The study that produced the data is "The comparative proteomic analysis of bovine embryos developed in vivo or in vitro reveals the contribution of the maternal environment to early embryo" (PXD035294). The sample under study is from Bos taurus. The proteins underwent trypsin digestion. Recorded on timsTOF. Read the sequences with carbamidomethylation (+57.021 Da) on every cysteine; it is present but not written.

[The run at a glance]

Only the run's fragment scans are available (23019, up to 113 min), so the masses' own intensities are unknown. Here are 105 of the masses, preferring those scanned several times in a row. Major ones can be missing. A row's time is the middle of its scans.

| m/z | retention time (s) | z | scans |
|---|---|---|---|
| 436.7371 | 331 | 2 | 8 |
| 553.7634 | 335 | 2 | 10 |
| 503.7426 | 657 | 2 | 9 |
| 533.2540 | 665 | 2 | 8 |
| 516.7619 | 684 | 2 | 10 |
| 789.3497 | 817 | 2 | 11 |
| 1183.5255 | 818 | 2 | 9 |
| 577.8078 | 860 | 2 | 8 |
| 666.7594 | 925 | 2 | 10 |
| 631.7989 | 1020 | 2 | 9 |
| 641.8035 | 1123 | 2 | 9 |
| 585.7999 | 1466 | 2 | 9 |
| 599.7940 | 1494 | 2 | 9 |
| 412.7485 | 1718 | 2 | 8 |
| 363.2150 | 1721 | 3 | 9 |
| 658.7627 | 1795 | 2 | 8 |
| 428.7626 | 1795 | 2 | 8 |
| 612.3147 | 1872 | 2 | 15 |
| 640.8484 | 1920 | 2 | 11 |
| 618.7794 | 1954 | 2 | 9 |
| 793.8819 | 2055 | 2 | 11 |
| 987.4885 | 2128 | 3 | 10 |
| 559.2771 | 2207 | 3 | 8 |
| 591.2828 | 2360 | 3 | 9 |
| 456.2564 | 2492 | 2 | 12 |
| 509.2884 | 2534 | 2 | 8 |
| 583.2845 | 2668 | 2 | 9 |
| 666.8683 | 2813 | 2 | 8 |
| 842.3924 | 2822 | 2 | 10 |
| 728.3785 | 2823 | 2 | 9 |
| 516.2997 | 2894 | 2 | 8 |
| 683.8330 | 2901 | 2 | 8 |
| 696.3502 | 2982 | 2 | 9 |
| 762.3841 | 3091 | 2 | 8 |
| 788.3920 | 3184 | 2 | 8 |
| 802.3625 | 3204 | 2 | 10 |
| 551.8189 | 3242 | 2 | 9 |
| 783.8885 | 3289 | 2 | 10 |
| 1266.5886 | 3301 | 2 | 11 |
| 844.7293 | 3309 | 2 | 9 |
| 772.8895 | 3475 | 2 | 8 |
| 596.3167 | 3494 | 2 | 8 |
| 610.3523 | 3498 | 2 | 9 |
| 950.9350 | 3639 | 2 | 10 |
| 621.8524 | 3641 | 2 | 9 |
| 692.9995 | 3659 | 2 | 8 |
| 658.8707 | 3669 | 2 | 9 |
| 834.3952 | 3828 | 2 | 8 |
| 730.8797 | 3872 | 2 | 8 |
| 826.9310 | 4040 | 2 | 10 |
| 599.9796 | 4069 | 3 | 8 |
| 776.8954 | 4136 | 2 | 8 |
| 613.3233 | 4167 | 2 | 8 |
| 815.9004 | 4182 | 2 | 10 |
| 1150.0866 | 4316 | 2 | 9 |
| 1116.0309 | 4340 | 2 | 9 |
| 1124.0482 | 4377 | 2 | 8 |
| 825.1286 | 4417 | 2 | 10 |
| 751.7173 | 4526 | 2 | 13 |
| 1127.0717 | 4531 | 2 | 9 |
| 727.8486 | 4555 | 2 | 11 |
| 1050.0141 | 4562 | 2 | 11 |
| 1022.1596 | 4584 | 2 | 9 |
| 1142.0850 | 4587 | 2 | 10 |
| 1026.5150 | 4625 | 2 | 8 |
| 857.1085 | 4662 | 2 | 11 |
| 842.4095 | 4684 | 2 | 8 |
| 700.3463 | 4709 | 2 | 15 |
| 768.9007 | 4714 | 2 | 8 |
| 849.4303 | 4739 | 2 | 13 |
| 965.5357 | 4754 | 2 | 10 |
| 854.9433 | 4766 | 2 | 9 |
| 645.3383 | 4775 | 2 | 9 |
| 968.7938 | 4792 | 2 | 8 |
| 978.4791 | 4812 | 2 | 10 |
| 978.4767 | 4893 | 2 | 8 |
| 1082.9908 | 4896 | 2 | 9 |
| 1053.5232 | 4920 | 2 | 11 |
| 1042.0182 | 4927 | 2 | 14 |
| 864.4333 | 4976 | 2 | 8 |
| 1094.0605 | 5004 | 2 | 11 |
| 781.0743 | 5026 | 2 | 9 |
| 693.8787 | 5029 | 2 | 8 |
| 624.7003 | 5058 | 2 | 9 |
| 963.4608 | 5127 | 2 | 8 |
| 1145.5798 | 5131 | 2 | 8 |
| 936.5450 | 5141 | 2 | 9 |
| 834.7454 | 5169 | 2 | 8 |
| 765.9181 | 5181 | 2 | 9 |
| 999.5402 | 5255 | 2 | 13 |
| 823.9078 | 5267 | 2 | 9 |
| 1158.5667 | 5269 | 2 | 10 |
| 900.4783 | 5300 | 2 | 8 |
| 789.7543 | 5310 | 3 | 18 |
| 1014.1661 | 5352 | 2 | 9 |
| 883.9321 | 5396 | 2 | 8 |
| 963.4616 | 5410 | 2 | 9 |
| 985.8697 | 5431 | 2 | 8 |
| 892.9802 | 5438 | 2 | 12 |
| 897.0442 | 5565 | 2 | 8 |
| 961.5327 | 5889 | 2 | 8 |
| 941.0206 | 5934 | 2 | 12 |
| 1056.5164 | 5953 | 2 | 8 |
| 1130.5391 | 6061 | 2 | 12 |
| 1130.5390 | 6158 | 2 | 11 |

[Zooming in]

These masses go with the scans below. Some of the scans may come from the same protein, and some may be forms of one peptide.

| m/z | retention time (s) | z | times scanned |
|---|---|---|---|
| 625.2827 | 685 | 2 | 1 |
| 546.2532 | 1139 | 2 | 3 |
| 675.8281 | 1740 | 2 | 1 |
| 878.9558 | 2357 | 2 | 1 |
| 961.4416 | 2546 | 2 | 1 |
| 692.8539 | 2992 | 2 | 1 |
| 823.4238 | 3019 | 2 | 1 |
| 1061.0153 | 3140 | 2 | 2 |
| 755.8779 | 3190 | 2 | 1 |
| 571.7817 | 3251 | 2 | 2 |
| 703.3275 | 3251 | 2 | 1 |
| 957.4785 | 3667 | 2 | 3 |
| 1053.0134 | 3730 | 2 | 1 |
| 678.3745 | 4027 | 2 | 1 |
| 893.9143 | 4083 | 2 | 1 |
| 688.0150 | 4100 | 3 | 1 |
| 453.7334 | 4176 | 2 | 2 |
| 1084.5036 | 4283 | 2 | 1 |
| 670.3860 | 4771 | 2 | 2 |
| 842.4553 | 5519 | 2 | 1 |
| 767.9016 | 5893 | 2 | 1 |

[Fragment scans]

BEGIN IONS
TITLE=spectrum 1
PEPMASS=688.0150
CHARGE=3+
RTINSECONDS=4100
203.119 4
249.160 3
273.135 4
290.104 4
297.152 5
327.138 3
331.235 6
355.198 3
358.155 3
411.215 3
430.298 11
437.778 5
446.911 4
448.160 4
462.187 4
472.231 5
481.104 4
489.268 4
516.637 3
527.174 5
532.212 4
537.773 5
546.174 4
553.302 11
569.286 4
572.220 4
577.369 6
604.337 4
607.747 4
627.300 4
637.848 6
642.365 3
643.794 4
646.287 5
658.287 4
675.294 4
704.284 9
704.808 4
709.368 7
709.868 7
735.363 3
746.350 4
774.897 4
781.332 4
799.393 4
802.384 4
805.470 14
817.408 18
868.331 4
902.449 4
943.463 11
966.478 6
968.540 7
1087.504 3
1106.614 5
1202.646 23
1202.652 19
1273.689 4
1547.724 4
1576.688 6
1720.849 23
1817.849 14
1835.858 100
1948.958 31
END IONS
Fragment assignments: y(3) at 331.24, y(4) at 430.30, y(9)(2+) at 553.30, y(5) at 577.37, b(6)-H2O at 627.30, y(13)(2+) at 709.37, y(13)(2+) 13C at 709.87, y(7) at 805.47, y(15)(2+) at 817.41, y(18)-NH3(2+) at 966.48, y(8) at 968.54, y(10) at 1202.65, y(11) at 1273.69, y(16) at 1720.85, y(17)-H2O at 1817.85, y(17) at 1835.86, y(18) at 1948.96
Ranking:
#1 ILDSSEGSAPHYEVFVALK (99%)

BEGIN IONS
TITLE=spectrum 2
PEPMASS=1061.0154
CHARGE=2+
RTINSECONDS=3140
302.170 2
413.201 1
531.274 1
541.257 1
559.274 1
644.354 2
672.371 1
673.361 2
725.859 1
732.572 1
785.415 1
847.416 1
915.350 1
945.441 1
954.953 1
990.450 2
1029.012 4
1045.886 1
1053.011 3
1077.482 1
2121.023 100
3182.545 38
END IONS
Fragment assignments: b(3) at 302.17, b(4)-H2O at 413.20, a(5) at 531.27, b(5)-H2O at 541.26, b(5) at 559.27, y(17)-NH3(2+) at 945.44, y(8) at 990.45, y(9) at 1077.48
Ranking:
#1 TLSEQLSAITSTHTM[+15.9949]EVEK (60%)

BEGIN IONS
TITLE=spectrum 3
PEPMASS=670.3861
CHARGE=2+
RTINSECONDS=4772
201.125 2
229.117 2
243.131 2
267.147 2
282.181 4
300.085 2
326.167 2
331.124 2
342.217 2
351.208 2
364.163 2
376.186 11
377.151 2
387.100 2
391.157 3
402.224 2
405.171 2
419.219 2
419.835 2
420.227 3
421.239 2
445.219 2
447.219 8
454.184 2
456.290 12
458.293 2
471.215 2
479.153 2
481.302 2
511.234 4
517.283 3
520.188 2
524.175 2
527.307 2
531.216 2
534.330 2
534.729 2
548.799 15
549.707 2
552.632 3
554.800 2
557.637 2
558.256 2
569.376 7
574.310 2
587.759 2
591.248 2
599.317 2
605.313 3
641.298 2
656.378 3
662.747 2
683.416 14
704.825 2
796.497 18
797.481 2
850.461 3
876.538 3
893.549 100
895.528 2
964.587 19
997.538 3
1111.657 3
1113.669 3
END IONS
Fragment assignments: a(2) at 201.13, b(2) at 229.12, internal APL at 282.18, b(3) at 376.19, b(4) at 447.22, y(4) at 456.29, y(5) at 569.38, y(6) at 683.42, y(7) at 796.50, y(8) at 893.55, y(9) at 964.59, y(10) at 1111.66
Ranking:
#1 VEFAPLNIPLAR (99%)

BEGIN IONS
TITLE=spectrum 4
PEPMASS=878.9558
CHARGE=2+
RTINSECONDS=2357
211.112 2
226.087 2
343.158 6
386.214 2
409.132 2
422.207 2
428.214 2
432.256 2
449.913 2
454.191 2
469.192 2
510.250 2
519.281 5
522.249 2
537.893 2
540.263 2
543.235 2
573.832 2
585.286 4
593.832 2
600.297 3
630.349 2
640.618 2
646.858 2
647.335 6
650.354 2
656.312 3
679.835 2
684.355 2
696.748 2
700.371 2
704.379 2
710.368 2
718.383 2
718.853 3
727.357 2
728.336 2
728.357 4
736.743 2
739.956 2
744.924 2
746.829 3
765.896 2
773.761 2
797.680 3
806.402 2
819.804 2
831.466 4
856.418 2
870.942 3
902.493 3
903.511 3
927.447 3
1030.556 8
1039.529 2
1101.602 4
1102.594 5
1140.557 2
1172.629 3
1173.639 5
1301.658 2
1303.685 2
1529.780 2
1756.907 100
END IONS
Fragment assignments: b(2)-NH3 at 211.11, b(3) at 343.16, y(3) at 432.26, y(4) at 519.28, b(5) at 585.29, y(5) at 647.34, b(6) at 656.31, y(6)-H2O at 700.37, y(6) at 718.38, b(7) at 727.36, y(7) at 831.47, y(8) at 902.49, y(9) at 1030.56, b(10) at 1039.53, y(10) at 1101.60, y(11) at 1172.63, y(12) at 1301.66, y(14) at 1529.78, precursor at 1756.91
Ranking:
#1 VQDLEAAQALAQSERK (99%)

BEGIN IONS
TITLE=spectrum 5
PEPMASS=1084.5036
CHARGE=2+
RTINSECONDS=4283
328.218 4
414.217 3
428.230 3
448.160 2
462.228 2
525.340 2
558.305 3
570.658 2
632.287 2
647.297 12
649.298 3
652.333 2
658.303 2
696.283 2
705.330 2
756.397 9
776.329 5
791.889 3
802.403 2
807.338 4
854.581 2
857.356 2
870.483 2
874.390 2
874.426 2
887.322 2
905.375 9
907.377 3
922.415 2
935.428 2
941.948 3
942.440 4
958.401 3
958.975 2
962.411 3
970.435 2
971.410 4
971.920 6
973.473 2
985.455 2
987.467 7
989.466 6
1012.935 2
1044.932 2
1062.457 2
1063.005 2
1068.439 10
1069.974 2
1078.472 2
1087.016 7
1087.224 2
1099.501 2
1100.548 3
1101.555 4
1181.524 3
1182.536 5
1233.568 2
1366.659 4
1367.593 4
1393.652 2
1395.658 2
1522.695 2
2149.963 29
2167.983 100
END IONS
Fragment assignments: b(3) at 328.22, b(5) at 558.31, y(6) at 647.30, y(7) at 776.33, y(8) at 905.38, y(16)-H2O(2+) at 962.41, b(8)-NH3 at 970.44, y(16)(2+) at 971.41, y(16)(2+) 13C at 971.92, b(8) at 987.47, y(9) at 1068.44, b(9) at 1100.55, y(10) at 1181.52, y(11) at 1367.59, precursor at 2167.98
Ranking:
#1 LLTETENWLYEEGEDQAK (99%)

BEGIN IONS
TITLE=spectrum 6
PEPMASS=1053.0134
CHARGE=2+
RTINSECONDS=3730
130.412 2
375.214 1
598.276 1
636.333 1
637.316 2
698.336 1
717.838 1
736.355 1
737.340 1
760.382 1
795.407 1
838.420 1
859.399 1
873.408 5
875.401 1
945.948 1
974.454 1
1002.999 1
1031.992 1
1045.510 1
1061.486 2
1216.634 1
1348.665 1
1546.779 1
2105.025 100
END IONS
Fragment assignments: y(6) at 736.36, y(7) at 873.41, y(17)(2+) at 945.95, y(8) at 974.45, y(9) at 1061.49, y(14) at 1546.78, precursor at 2105.03
Ranking:
#1 TLSEQLSAITSTHTMEVEK (90%)

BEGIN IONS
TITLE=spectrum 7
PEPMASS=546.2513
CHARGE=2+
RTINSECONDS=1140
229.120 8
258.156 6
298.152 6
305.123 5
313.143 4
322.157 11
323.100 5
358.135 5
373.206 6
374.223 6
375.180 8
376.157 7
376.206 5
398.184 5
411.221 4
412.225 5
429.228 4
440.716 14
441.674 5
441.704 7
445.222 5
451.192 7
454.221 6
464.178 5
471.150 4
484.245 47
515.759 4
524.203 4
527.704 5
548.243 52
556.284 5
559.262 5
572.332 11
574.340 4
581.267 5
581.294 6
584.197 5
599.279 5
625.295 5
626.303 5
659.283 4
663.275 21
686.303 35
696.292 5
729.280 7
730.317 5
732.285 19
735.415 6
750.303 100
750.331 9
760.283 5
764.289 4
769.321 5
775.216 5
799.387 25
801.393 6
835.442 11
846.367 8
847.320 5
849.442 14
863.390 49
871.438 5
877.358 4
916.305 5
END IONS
Fragment assignments: b(2) at 229.12, y(2)-CH4SO at 258.16, y(2)-NH3 at 305.12, y(2) at 322.16, b(4)-H2O at 411.22, b(4) at 429.23, y(3) at 451.19, y(4)-CH4SO at 484.25, y(4) at 548.24, y(5)-CH4SO at 599.28, y(5) at 663.28, y(6)-CH4SO at 686.30, y(6)-H2O at 732.29, y(6) at 750.30, y(7)-CH4SO at 799.39, y(7)-NH3 at 846.37, y(7) at 863.39
Ranking:
#1 EVLSDPEM[+15.9949]R (99%)

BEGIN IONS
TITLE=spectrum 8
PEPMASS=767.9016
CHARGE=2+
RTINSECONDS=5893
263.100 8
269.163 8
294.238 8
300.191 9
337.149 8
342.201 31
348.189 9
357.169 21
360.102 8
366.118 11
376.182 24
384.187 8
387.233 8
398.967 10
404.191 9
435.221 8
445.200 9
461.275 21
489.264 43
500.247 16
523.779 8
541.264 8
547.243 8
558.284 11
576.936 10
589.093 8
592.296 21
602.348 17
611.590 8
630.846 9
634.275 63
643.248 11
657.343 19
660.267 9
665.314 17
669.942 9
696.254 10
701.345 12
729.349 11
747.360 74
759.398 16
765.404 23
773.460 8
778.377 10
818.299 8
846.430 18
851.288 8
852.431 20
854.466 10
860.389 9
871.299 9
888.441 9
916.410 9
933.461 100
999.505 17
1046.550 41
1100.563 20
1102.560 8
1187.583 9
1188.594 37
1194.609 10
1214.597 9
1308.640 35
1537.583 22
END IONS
Fragment assignments: internal DF at 263.10, y(2) at 269.16, internal ISV at 300.19, b(3) at 342.20, internal FIS at 348.19, internal LDF at 376.18, y(3) at 384.19, a(4) at 461.28, b(4) at 489.26, y(9)(2+) at 523.78, y(4) at 547.24, b(5) at 602.35, y(5) at 634.28, y(6)-H2O at 729.35, y(6) at 747.36, precursor-NH3(2+) at 759.40, y(7) at 846.43, y(8) at 933.46, y(9) at 1046.55, y(11) at 1308.64
Ranking:
#1 LLDFISVLSYDLH (99%)

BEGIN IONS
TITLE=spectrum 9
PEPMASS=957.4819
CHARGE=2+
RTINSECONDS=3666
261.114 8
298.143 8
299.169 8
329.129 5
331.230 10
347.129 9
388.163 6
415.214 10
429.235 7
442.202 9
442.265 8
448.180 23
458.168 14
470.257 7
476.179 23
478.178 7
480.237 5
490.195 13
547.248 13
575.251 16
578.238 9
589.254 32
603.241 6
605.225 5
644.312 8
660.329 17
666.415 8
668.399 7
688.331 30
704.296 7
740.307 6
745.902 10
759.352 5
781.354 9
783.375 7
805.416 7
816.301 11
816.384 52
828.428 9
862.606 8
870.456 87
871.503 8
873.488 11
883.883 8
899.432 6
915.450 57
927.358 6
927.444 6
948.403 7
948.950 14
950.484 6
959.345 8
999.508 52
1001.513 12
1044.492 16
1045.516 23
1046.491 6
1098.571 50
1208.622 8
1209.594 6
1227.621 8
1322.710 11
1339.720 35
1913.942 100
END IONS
Fragment assignments: internal NAL at 299.17, b(3)-H2O at 329.13, y(3) at 331.23, b(3) at 347.13, a(4) at 448.18, b(4)-H2O at 458.17, internal EVLQ at 470.26, b(4) at 476.18, a(5) at 547.25, b(5) at 575.25, a(6) at 660.33, b(6) at 688.33, b(7) at 816.38, y(8) at 870.46, y(16)-NH3(2+) at 899.43, b(8) at 915.45, precursor-NH3(2+) at 948.95, y(9) at 999.51, b(9) at 1044.49, y(10) at 1098.57, y(11)-H2O at 1208.62, y(11)-NH3 at 1209.59, y(12)-NH3 at 1322.71, y(12) at 1339.72, precursor at 1913.94
Ranking:
#1 VCSEVLQVEPDNVNALK (90%)

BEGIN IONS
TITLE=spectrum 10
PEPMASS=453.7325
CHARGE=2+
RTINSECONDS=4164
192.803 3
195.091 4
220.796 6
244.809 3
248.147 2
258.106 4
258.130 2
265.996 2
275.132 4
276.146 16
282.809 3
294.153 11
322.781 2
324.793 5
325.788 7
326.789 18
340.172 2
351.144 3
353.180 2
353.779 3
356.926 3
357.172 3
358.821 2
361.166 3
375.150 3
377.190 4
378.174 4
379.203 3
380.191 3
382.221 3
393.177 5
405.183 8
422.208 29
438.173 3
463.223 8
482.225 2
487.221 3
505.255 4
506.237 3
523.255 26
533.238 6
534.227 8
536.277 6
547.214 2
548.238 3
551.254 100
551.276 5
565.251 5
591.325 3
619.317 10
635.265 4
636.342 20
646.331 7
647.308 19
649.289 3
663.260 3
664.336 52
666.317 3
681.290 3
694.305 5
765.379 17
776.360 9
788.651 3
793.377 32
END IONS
Fragment assignments: y(2) at 294.15, y(3)-NH3 at 405.18, y(3) at 422.21, y(4)-H2O at 533.24, y(4)-NH3 at 534.23, y(4) at 551.25, y(5)-H2O at 646.33, y(5)-NH3 at 647.31, y(5) at 664.34, y(6)-NH3 at 776.36, y(6) at 793.38
Ranking:
#1 LEIEQM[+15.9949]K (99%)

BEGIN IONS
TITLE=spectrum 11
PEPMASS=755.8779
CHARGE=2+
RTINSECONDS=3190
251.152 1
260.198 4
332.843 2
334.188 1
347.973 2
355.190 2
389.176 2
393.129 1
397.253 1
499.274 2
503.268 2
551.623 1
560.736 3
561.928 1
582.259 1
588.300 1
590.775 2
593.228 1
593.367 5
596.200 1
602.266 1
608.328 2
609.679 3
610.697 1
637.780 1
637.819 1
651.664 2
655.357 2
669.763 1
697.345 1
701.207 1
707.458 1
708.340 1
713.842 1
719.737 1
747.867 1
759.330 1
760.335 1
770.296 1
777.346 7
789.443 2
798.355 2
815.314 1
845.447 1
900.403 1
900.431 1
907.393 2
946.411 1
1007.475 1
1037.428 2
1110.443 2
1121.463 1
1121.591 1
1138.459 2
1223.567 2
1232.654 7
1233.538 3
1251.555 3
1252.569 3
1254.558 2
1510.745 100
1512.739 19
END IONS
Fragment assignments: y(2) at 260.20, b(6)(2+) at 389.18, y(8)(2+) at 503.27, b(9)-H2O(2+) at 560.74, b(6)-H2O at 759.33, b(6) at 777.35, b(8) at 1037.43, a(10) at 1223.57, y(10) at 1232.65, b(10)-H2O at 1233.54, b(10) at 1251.56, b(10) 13C at 1252.57, precursor at 1510.75
Ranking:
#1 YDNLRDEMTILK (90%)

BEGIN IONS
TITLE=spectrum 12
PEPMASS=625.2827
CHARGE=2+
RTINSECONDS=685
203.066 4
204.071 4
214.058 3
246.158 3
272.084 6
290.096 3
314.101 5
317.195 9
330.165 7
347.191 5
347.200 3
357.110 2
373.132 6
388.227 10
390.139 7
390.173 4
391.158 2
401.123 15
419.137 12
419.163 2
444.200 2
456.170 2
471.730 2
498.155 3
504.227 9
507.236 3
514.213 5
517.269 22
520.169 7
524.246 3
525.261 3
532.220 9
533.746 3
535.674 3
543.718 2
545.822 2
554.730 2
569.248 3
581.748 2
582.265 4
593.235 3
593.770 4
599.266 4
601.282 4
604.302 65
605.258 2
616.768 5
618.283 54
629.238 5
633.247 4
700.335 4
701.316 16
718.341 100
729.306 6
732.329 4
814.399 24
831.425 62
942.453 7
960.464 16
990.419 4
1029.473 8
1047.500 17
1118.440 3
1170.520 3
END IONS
Fragment assignments: b(2) at 203.07, y(2) at 246.16, b(3)-H2O at 272.08, b(3) at 290.10, y(3) at 317.20, internal SEL at 330.17, y(4) at 388.23, b(4)-H2O at 401.12, b(4) at 419.14, y(9)-H2O(2+) at 471.73, a(5) at 504.23, b(5)-H2O at 514.21, y(5) at 517.27, y(10)(2+) at 524.25, b(5) at 532.22, y(6) at 604.30, precursor-NH3(2+) at 616.77, b(6)-NH3 at 629.24, y(7)-H2O at 700.34, y(7)-NH3 at 701.32, y(7) at 718.34, y(8)-NH3 at 814.40, y(8) at 831.43, y(9)-H2O at 942.45, y(9) at 960.46, y(10) at 1047.50
Ranking:
#1 SDSELNSEAAAR (99%)

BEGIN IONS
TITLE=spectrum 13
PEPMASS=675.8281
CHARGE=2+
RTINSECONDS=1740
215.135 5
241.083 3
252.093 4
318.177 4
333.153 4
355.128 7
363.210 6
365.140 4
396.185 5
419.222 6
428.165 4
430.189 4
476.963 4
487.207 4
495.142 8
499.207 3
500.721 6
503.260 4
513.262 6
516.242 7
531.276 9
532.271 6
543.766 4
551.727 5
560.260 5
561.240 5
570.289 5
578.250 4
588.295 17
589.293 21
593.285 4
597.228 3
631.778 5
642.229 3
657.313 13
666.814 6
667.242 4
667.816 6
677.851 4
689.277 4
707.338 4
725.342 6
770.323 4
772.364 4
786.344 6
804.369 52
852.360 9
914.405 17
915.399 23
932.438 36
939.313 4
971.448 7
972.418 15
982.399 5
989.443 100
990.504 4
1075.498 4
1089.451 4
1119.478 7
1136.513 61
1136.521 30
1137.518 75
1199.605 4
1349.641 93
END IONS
Fragment assignments: b(2) at 215.14, internal LFG at 318.18, internal FGQ at 333.15, b(4) at 419.22, y(5)-H2O at 513.26, y(5) at 531.28, y(11)-NH3(2+) at 560.26, y(6)-H2O at 570.29, y(6) at 588.30, y(7)-H2O at 657.31, precursor-H2O(2+) at 666.81, y(8)-H2O at 786.34, y(8) at 804.37, y(9)-H2O at 914.41, y(9)-NH3 at 915.40, y(9) at 932.44, y(10)-H2O at 971.45, y(10)-NH3 at 972.42, y(10) at 989.44, b(11) at 1075.50, y(11)-NH3 at 1119.48, y(11) at 1136.52
Ranking:
#1 TLFGQESGPSAEK (99%)

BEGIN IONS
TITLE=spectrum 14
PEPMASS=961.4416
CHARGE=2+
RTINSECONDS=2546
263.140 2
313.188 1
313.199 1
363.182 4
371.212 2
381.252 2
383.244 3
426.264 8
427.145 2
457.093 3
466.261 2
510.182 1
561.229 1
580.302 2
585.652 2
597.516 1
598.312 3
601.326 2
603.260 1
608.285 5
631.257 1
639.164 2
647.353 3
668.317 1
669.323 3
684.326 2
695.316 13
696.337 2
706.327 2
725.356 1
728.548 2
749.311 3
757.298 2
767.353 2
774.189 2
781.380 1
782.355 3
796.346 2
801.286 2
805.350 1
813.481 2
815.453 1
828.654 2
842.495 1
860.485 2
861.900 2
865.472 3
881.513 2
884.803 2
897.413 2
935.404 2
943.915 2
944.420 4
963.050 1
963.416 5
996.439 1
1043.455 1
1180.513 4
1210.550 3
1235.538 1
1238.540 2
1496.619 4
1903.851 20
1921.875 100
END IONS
Fragment assignments: b(3) at 313.19, y(3) at 363.18, b(4) at 426.26, b(5)-NH3 at 466.26, b(6)-H2O at 580.30, b(6) at 598.31, y(6) at 608.29, b(7)-NH3 at 668.32, y(7) at 695.32, b(8)-NH3 at 725.36, b(9)-H2O at 781.38, b(9)-NH3 at 782.36, y(16)-H2O(2+) at 796.35, y(16)(2+) at 805.35, y(17)(2+) at 861.90, y(18)(2+) at 897.41, y(11) at 1180.51, b(12)-NH3 at 1210.55, y(15) at 1496.62, precursor at 1921.88
Ranking:
#1 QALLGDSGGQNWSSGTTDK (99%)

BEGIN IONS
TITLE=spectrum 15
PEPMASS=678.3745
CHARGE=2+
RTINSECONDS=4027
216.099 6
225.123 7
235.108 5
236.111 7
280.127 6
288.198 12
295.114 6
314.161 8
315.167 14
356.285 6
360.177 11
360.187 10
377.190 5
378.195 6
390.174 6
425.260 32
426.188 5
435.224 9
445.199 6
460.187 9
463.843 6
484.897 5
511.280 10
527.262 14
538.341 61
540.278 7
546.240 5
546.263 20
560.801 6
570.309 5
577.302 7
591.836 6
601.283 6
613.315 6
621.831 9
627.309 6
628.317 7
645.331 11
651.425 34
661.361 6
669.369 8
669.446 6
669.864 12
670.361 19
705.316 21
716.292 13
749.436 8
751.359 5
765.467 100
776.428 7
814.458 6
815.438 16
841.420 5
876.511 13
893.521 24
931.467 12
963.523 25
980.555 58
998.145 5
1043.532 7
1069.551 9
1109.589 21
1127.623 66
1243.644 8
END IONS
Fragment assignments: internal FS at 235.11, y(2) at 288.20, y(3) at 425.26, b(4)-H2O at 445.20, y(4) at 538.34, y(10)-NH3(2+) at 613.32, y(10)(2+) at 621.83, y(5) at 651.43, precursor-H2O(2+) at 669.37, precursor-NH3(2+) at 669.86, precursor-NH3(2+) 13C at 670.36, b(6) at 705.32, y(6) at 765.47, y(7) at 893.52, y(8)-NH3 at 963.52, y(8) at 980.56, y(9) at 1127.62
Ranking:
#1 LDFSQNLLHIR (99%)

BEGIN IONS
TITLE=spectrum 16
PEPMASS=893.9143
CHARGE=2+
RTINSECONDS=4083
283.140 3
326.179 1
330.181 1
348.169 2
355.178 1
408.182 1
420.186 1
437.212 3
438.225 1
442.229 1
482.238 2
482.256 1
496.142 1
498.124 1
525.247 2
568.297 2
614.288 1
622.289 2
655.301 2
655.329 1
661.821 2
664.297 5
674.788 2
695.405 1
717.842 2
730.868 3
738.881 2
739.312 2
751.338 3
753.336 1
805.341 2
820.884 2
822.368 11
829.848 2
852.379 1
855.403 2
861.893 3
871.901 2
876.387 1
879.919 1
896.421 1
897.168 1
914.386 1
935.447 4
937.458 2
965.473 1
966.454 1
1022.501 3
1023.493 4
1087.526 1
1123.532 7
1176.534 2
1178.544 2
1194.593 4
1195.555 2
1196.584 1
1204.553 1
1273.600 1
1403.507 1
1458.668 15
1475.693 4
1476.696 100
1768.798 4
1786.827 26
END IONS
Fragment assignments: a(2) at 283.14, b(3) at 408.18, y(5) at 622.29, y(12)(2+) at 661.82, b(6) at 664.30, y(6) at 751.34, y(7)-NH3 at 805.34, y(7) at 822.37, b(8) at 852.38, y(8) at 935.45, b(9) at 965.47, y(9) at 1022.50, y(10) at 1123.53, y(11)-H2O at 1176.53, y(11) at 1194.59, y(14)-H2O at 1458.67, y(14) at 1476.70, precursor at 1786.83
Ranking:
#1 FYPGQATSLAENFADR (98%)

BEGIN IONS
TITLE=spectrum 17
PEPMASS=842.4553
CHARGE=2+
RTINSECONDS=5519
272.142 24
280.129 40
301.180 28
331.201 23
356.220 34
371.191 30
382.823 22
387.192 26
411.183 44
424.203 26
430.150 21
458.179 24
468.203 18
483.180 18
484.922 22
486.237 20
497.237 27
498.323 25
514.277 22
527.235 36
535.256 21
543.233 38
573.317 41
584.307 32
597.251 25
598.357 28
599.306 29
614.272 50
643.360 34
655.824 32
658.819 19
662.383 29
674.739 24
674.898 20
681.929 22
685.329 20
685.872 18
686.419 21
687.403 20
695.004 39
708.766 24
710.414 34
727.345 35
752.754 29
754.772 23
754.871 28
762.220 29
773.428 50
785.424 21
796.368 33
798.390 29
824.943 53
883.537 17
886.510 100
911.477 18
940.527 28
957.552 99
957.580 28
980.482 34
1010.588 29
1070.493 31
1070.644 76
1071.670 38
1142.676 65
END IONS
Fragment assignments: y(3) at 331.20, b(5) at 543.23, y(5) at 573.32, b(6)-NH3 at 597.25, y(12)-NH3(2+) at 598.36, b(6) at 614.27, y(13)-NH3(2+) at 662.38, b(7) at 727.35, y(7) at 773.43, b(8) at 798.39, y(8) at 886.51, b(9) at 911.48, y(9)-NH3 at 940.53, y(9) at 957.55, b(10)-H2O at 980.48, y(10) at 1070.64
Ranking:
#1 DDLQAAIALSLLESPK (99%)

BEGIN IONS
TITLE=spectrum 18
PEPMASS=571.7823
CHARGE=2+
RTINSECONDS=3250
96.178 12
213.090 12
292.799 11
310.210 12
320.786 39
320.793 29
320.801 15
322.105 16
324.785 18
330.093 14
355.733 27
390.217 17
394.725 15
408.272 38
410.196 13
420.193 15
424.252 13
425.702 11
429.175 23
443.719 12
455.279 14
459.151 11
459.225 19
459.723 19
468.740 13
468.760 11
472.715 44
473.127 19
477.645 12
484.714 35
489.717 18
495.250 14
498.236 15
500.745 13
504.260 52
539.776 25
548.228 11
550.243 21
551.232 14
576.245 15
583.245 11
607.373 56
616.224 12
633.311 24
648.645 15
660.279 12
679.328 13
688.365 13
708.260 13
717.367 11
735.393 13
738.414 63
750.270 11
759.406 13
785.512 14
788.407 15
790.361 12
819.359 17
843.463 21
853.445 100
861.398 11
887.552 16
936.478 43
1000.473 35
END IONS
Fragment assignments: y(8)-CH4SO(2+) at 468.74, y(8)(2+) at 500.75, precursor-CH4SO(2+) at 539.78, y(5) at 607.37, y(6) at 738.41, b(8)-CH4SO at 819.36, y(7) at 853.45, y(8)-CH4SO at 936.48, y(8) at 1000.47
Ranking:
#1 AAM[+15.9949]DMTVFLK (90%)

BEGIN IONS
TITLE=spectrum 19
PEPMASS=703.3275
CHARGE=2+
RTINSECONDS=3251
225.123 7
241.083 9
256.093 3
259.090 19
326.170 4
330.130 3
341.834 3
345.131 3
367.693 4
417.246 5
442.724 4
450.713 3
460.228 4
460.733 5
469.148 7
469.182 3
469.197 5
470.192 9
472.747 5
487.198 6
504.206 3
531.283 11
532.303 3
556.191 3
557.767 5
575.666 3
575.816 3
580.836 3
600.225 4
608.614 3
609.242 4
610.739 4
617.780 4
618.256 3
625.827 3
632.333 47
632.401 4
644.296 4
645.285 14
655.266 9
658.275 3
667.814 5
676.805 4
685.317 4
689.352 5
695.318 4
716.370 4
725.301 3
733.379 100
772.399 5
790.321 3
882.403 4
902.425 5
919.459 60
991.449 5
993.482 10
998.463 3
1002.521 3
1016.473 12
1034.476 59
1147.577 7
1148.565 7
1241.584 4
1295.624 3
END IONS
Fragment assignments: b(2)-H2O at 241.08, b(2) at 259.09, y(3) at 417.25, y(7)(2+) at 460.23, y(7)(2+) 13C at 460.73, b(4)-H2O at 469.20, b(4) at 487.20, internal DWTT at 504.21, y(4) at 531.28, y(5) at 632.33, b(5)-H2O at 655.27, y(6) at 733.38, y(7)-NH3 at 902.43, y(7) at 919.46, y(8)-H2O at 1016.47, y(8) at 1034.48, y(9) at 1147.58
Ranking:
#1 EEIDWTTNELR (98%)

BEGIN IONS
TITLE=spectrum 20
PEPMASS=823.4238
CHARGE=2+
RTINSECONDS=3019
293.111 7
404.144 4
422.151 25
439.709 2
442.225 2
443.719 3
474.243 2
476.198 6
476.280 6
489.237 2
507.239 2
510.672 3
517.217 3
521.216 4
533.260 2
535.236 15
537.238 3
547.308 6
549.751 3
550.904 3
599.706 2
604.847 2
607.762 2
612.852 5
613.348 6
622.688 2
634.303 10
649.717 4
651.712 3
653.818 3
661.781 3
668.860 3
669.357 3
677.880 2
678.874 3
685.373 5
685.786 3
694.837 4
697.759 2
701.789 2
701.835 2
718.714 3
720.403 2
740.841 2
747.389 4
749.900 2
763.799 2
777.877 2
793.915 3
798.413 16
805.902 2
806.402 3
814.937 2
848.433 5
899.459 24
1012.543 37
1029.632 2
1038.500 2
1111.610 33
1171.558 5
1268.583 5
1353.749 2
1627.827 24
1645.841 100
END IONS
Fragment assignments: b(2) at 293.11, b(3)-H2O at 404.14, b(3) at 422.15, y(4) at 476.28, a(4) at 507.24, b(4) at 535.24, y(10)-H2O(2+) at 547.31, y(11)(2+) at 612.85, y(11)(2+) 13C at 613.35, b(5) at 634.30, y(12)-NH3(2+) at 668.86, y(12)-NH3(2+) 13C at 669.36, b(6) at 747.39, y(13)-H2O(2+) at 749.90, y(7) at 798.41, b(7) at 848.43, y(8) at 899.46, y(9) at 1012.54, y(10) at 1111.61, y(12) at 1353.75, precursor at 1645.84
Ranking:
#1 EYELVLTNHASLTR (99%)

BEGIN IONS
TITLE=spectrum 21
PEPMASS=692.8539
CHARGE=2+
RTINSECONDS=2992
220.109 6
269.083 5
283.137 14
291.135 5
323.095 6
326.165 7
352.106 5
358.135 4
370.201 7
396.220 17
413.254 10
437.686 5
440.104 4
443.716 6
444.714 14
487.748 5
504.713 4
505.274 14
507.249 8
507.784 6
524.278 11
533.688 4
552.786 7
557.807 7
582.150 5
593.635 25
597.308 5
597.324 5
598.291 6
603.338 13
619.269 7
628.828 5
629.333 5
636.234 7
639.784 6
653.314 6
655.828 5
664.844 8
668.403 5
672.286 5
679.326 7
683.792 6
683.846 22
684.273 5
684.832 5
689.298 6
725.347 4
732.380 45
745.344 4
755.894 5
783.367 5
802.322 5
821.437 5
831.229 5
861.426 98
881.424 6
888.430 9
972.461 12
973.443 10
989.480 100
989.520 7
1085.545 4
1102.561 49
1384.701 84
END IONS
Fragment assignments: b(3) at 283.14, b(4) at 396.22, b(5)-NH3 at 507.25, b(5) at 524.28, y(5) at 603.34, b(6) at 653.31, y(11)-NH3(2+) at 655.83, precursor-H2O(2+) at 683.85, y(6) at 732.38, y(7) at 861.43, b(8) at 881.42, y(8)-NH3 at 972.46, y(8) at 989.48, y(9)-NH3 at 1085.55, y(9) at 1102.56
Ranking:
#1 GPQLQEEVESLR (99%)

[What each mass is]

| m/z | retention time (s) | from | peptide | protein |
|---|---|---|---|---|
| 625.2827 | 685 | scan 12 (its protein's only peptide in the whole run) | SDSELNSEAAAR | CYBRD1 (rests on one peptide) |
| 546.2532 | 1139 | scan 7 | EVLSDPEM[+15.9949]R | DNAJC3 |
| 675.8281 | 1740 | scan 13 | TLFGQESGPSAEK | FUNDC2 |
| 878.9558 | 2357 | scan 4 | VQDLEAAQALAQSERK | MYO5B |
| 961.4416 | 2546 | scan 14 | QALLGDSGGQNWSSGTTDK | STX6 |
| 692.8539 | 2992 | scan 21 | GPQLQEEVESLR | MYO5B |
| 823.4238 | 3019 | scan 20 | EYELVLTNHASLTR | D11LGP1 |
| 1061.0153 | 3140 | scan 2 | TLSEQLSAITSTHTM[+15.9949]EVEK (uncertain) | MYO5B, if the peptide is right |
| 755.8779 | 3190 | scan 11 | YDNLRDEMTILK | MYO5B |
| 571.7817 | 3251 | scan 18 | AAM[+15.9949]DMTVFLK | MYO5B |
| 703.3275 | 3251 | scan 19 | EEIDWTTNELR | STX6 |
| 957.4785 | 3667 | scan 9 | VCSEVLQVEPDNVNALK | DNAJC3 |
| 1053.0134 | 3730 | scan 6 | TLSEQLSAITSTHTMEVEK | MYO5B |
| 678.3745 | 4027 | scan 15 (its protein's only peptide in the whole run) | LDFSQNLLHIR | GLMP (rests on one peptide) |
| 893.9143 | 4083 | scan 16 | FYPGQATSLAENFADR | BCS1L |
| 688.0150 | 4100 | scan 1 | ILDSSEGSAPHYEVFVALK | D11LGP1 |
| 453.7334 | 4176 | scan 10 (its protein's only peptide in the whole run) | LEIEQM[+15.9949]K | COL5A1 (rests on one peptide) |
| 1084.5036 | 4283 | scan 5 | LLTETENWLYEEGEDQAK | HSPH1 |
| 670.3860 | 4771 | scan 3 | VEFAPLNIPLAR | MOGAT1 |
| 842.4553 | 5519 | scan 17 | DDLQAAIALSLLESPK | USP28 |
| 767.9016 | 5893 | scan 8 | LLDFISVLSYDLH | OVGP1 |

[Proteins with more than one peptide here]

- Scans 1 and 20: 2 peptides of LGP1 homolog (D11LGP1, Q0V7N5). These scans cover residues 347-360 and 427-445 of its 529 residues.
- Scans 4, 6, 11, 18 and 21: 5 peptides of Unconventional myosin-Vb (MYO5B, A0A3Q1MKF2). These scans cover residues 939-957, 974-985, 1078-1089, 1136-1145 and 1432-1447 of its 1846 residues. Scan 2 may belong here too.
- Scans 7 and 9: 2 peptides of DnaJ homolog subfamily C member 3 (DNAJC3, Q27968). These scans cover residues 328-344 and 447-455 of its 504 residues.
- Scans 14 and 19: 2 peptides of STX6 protein (STX6, A2VE18). These scans cover residues 41-51 and 121-139 of its 255 residues.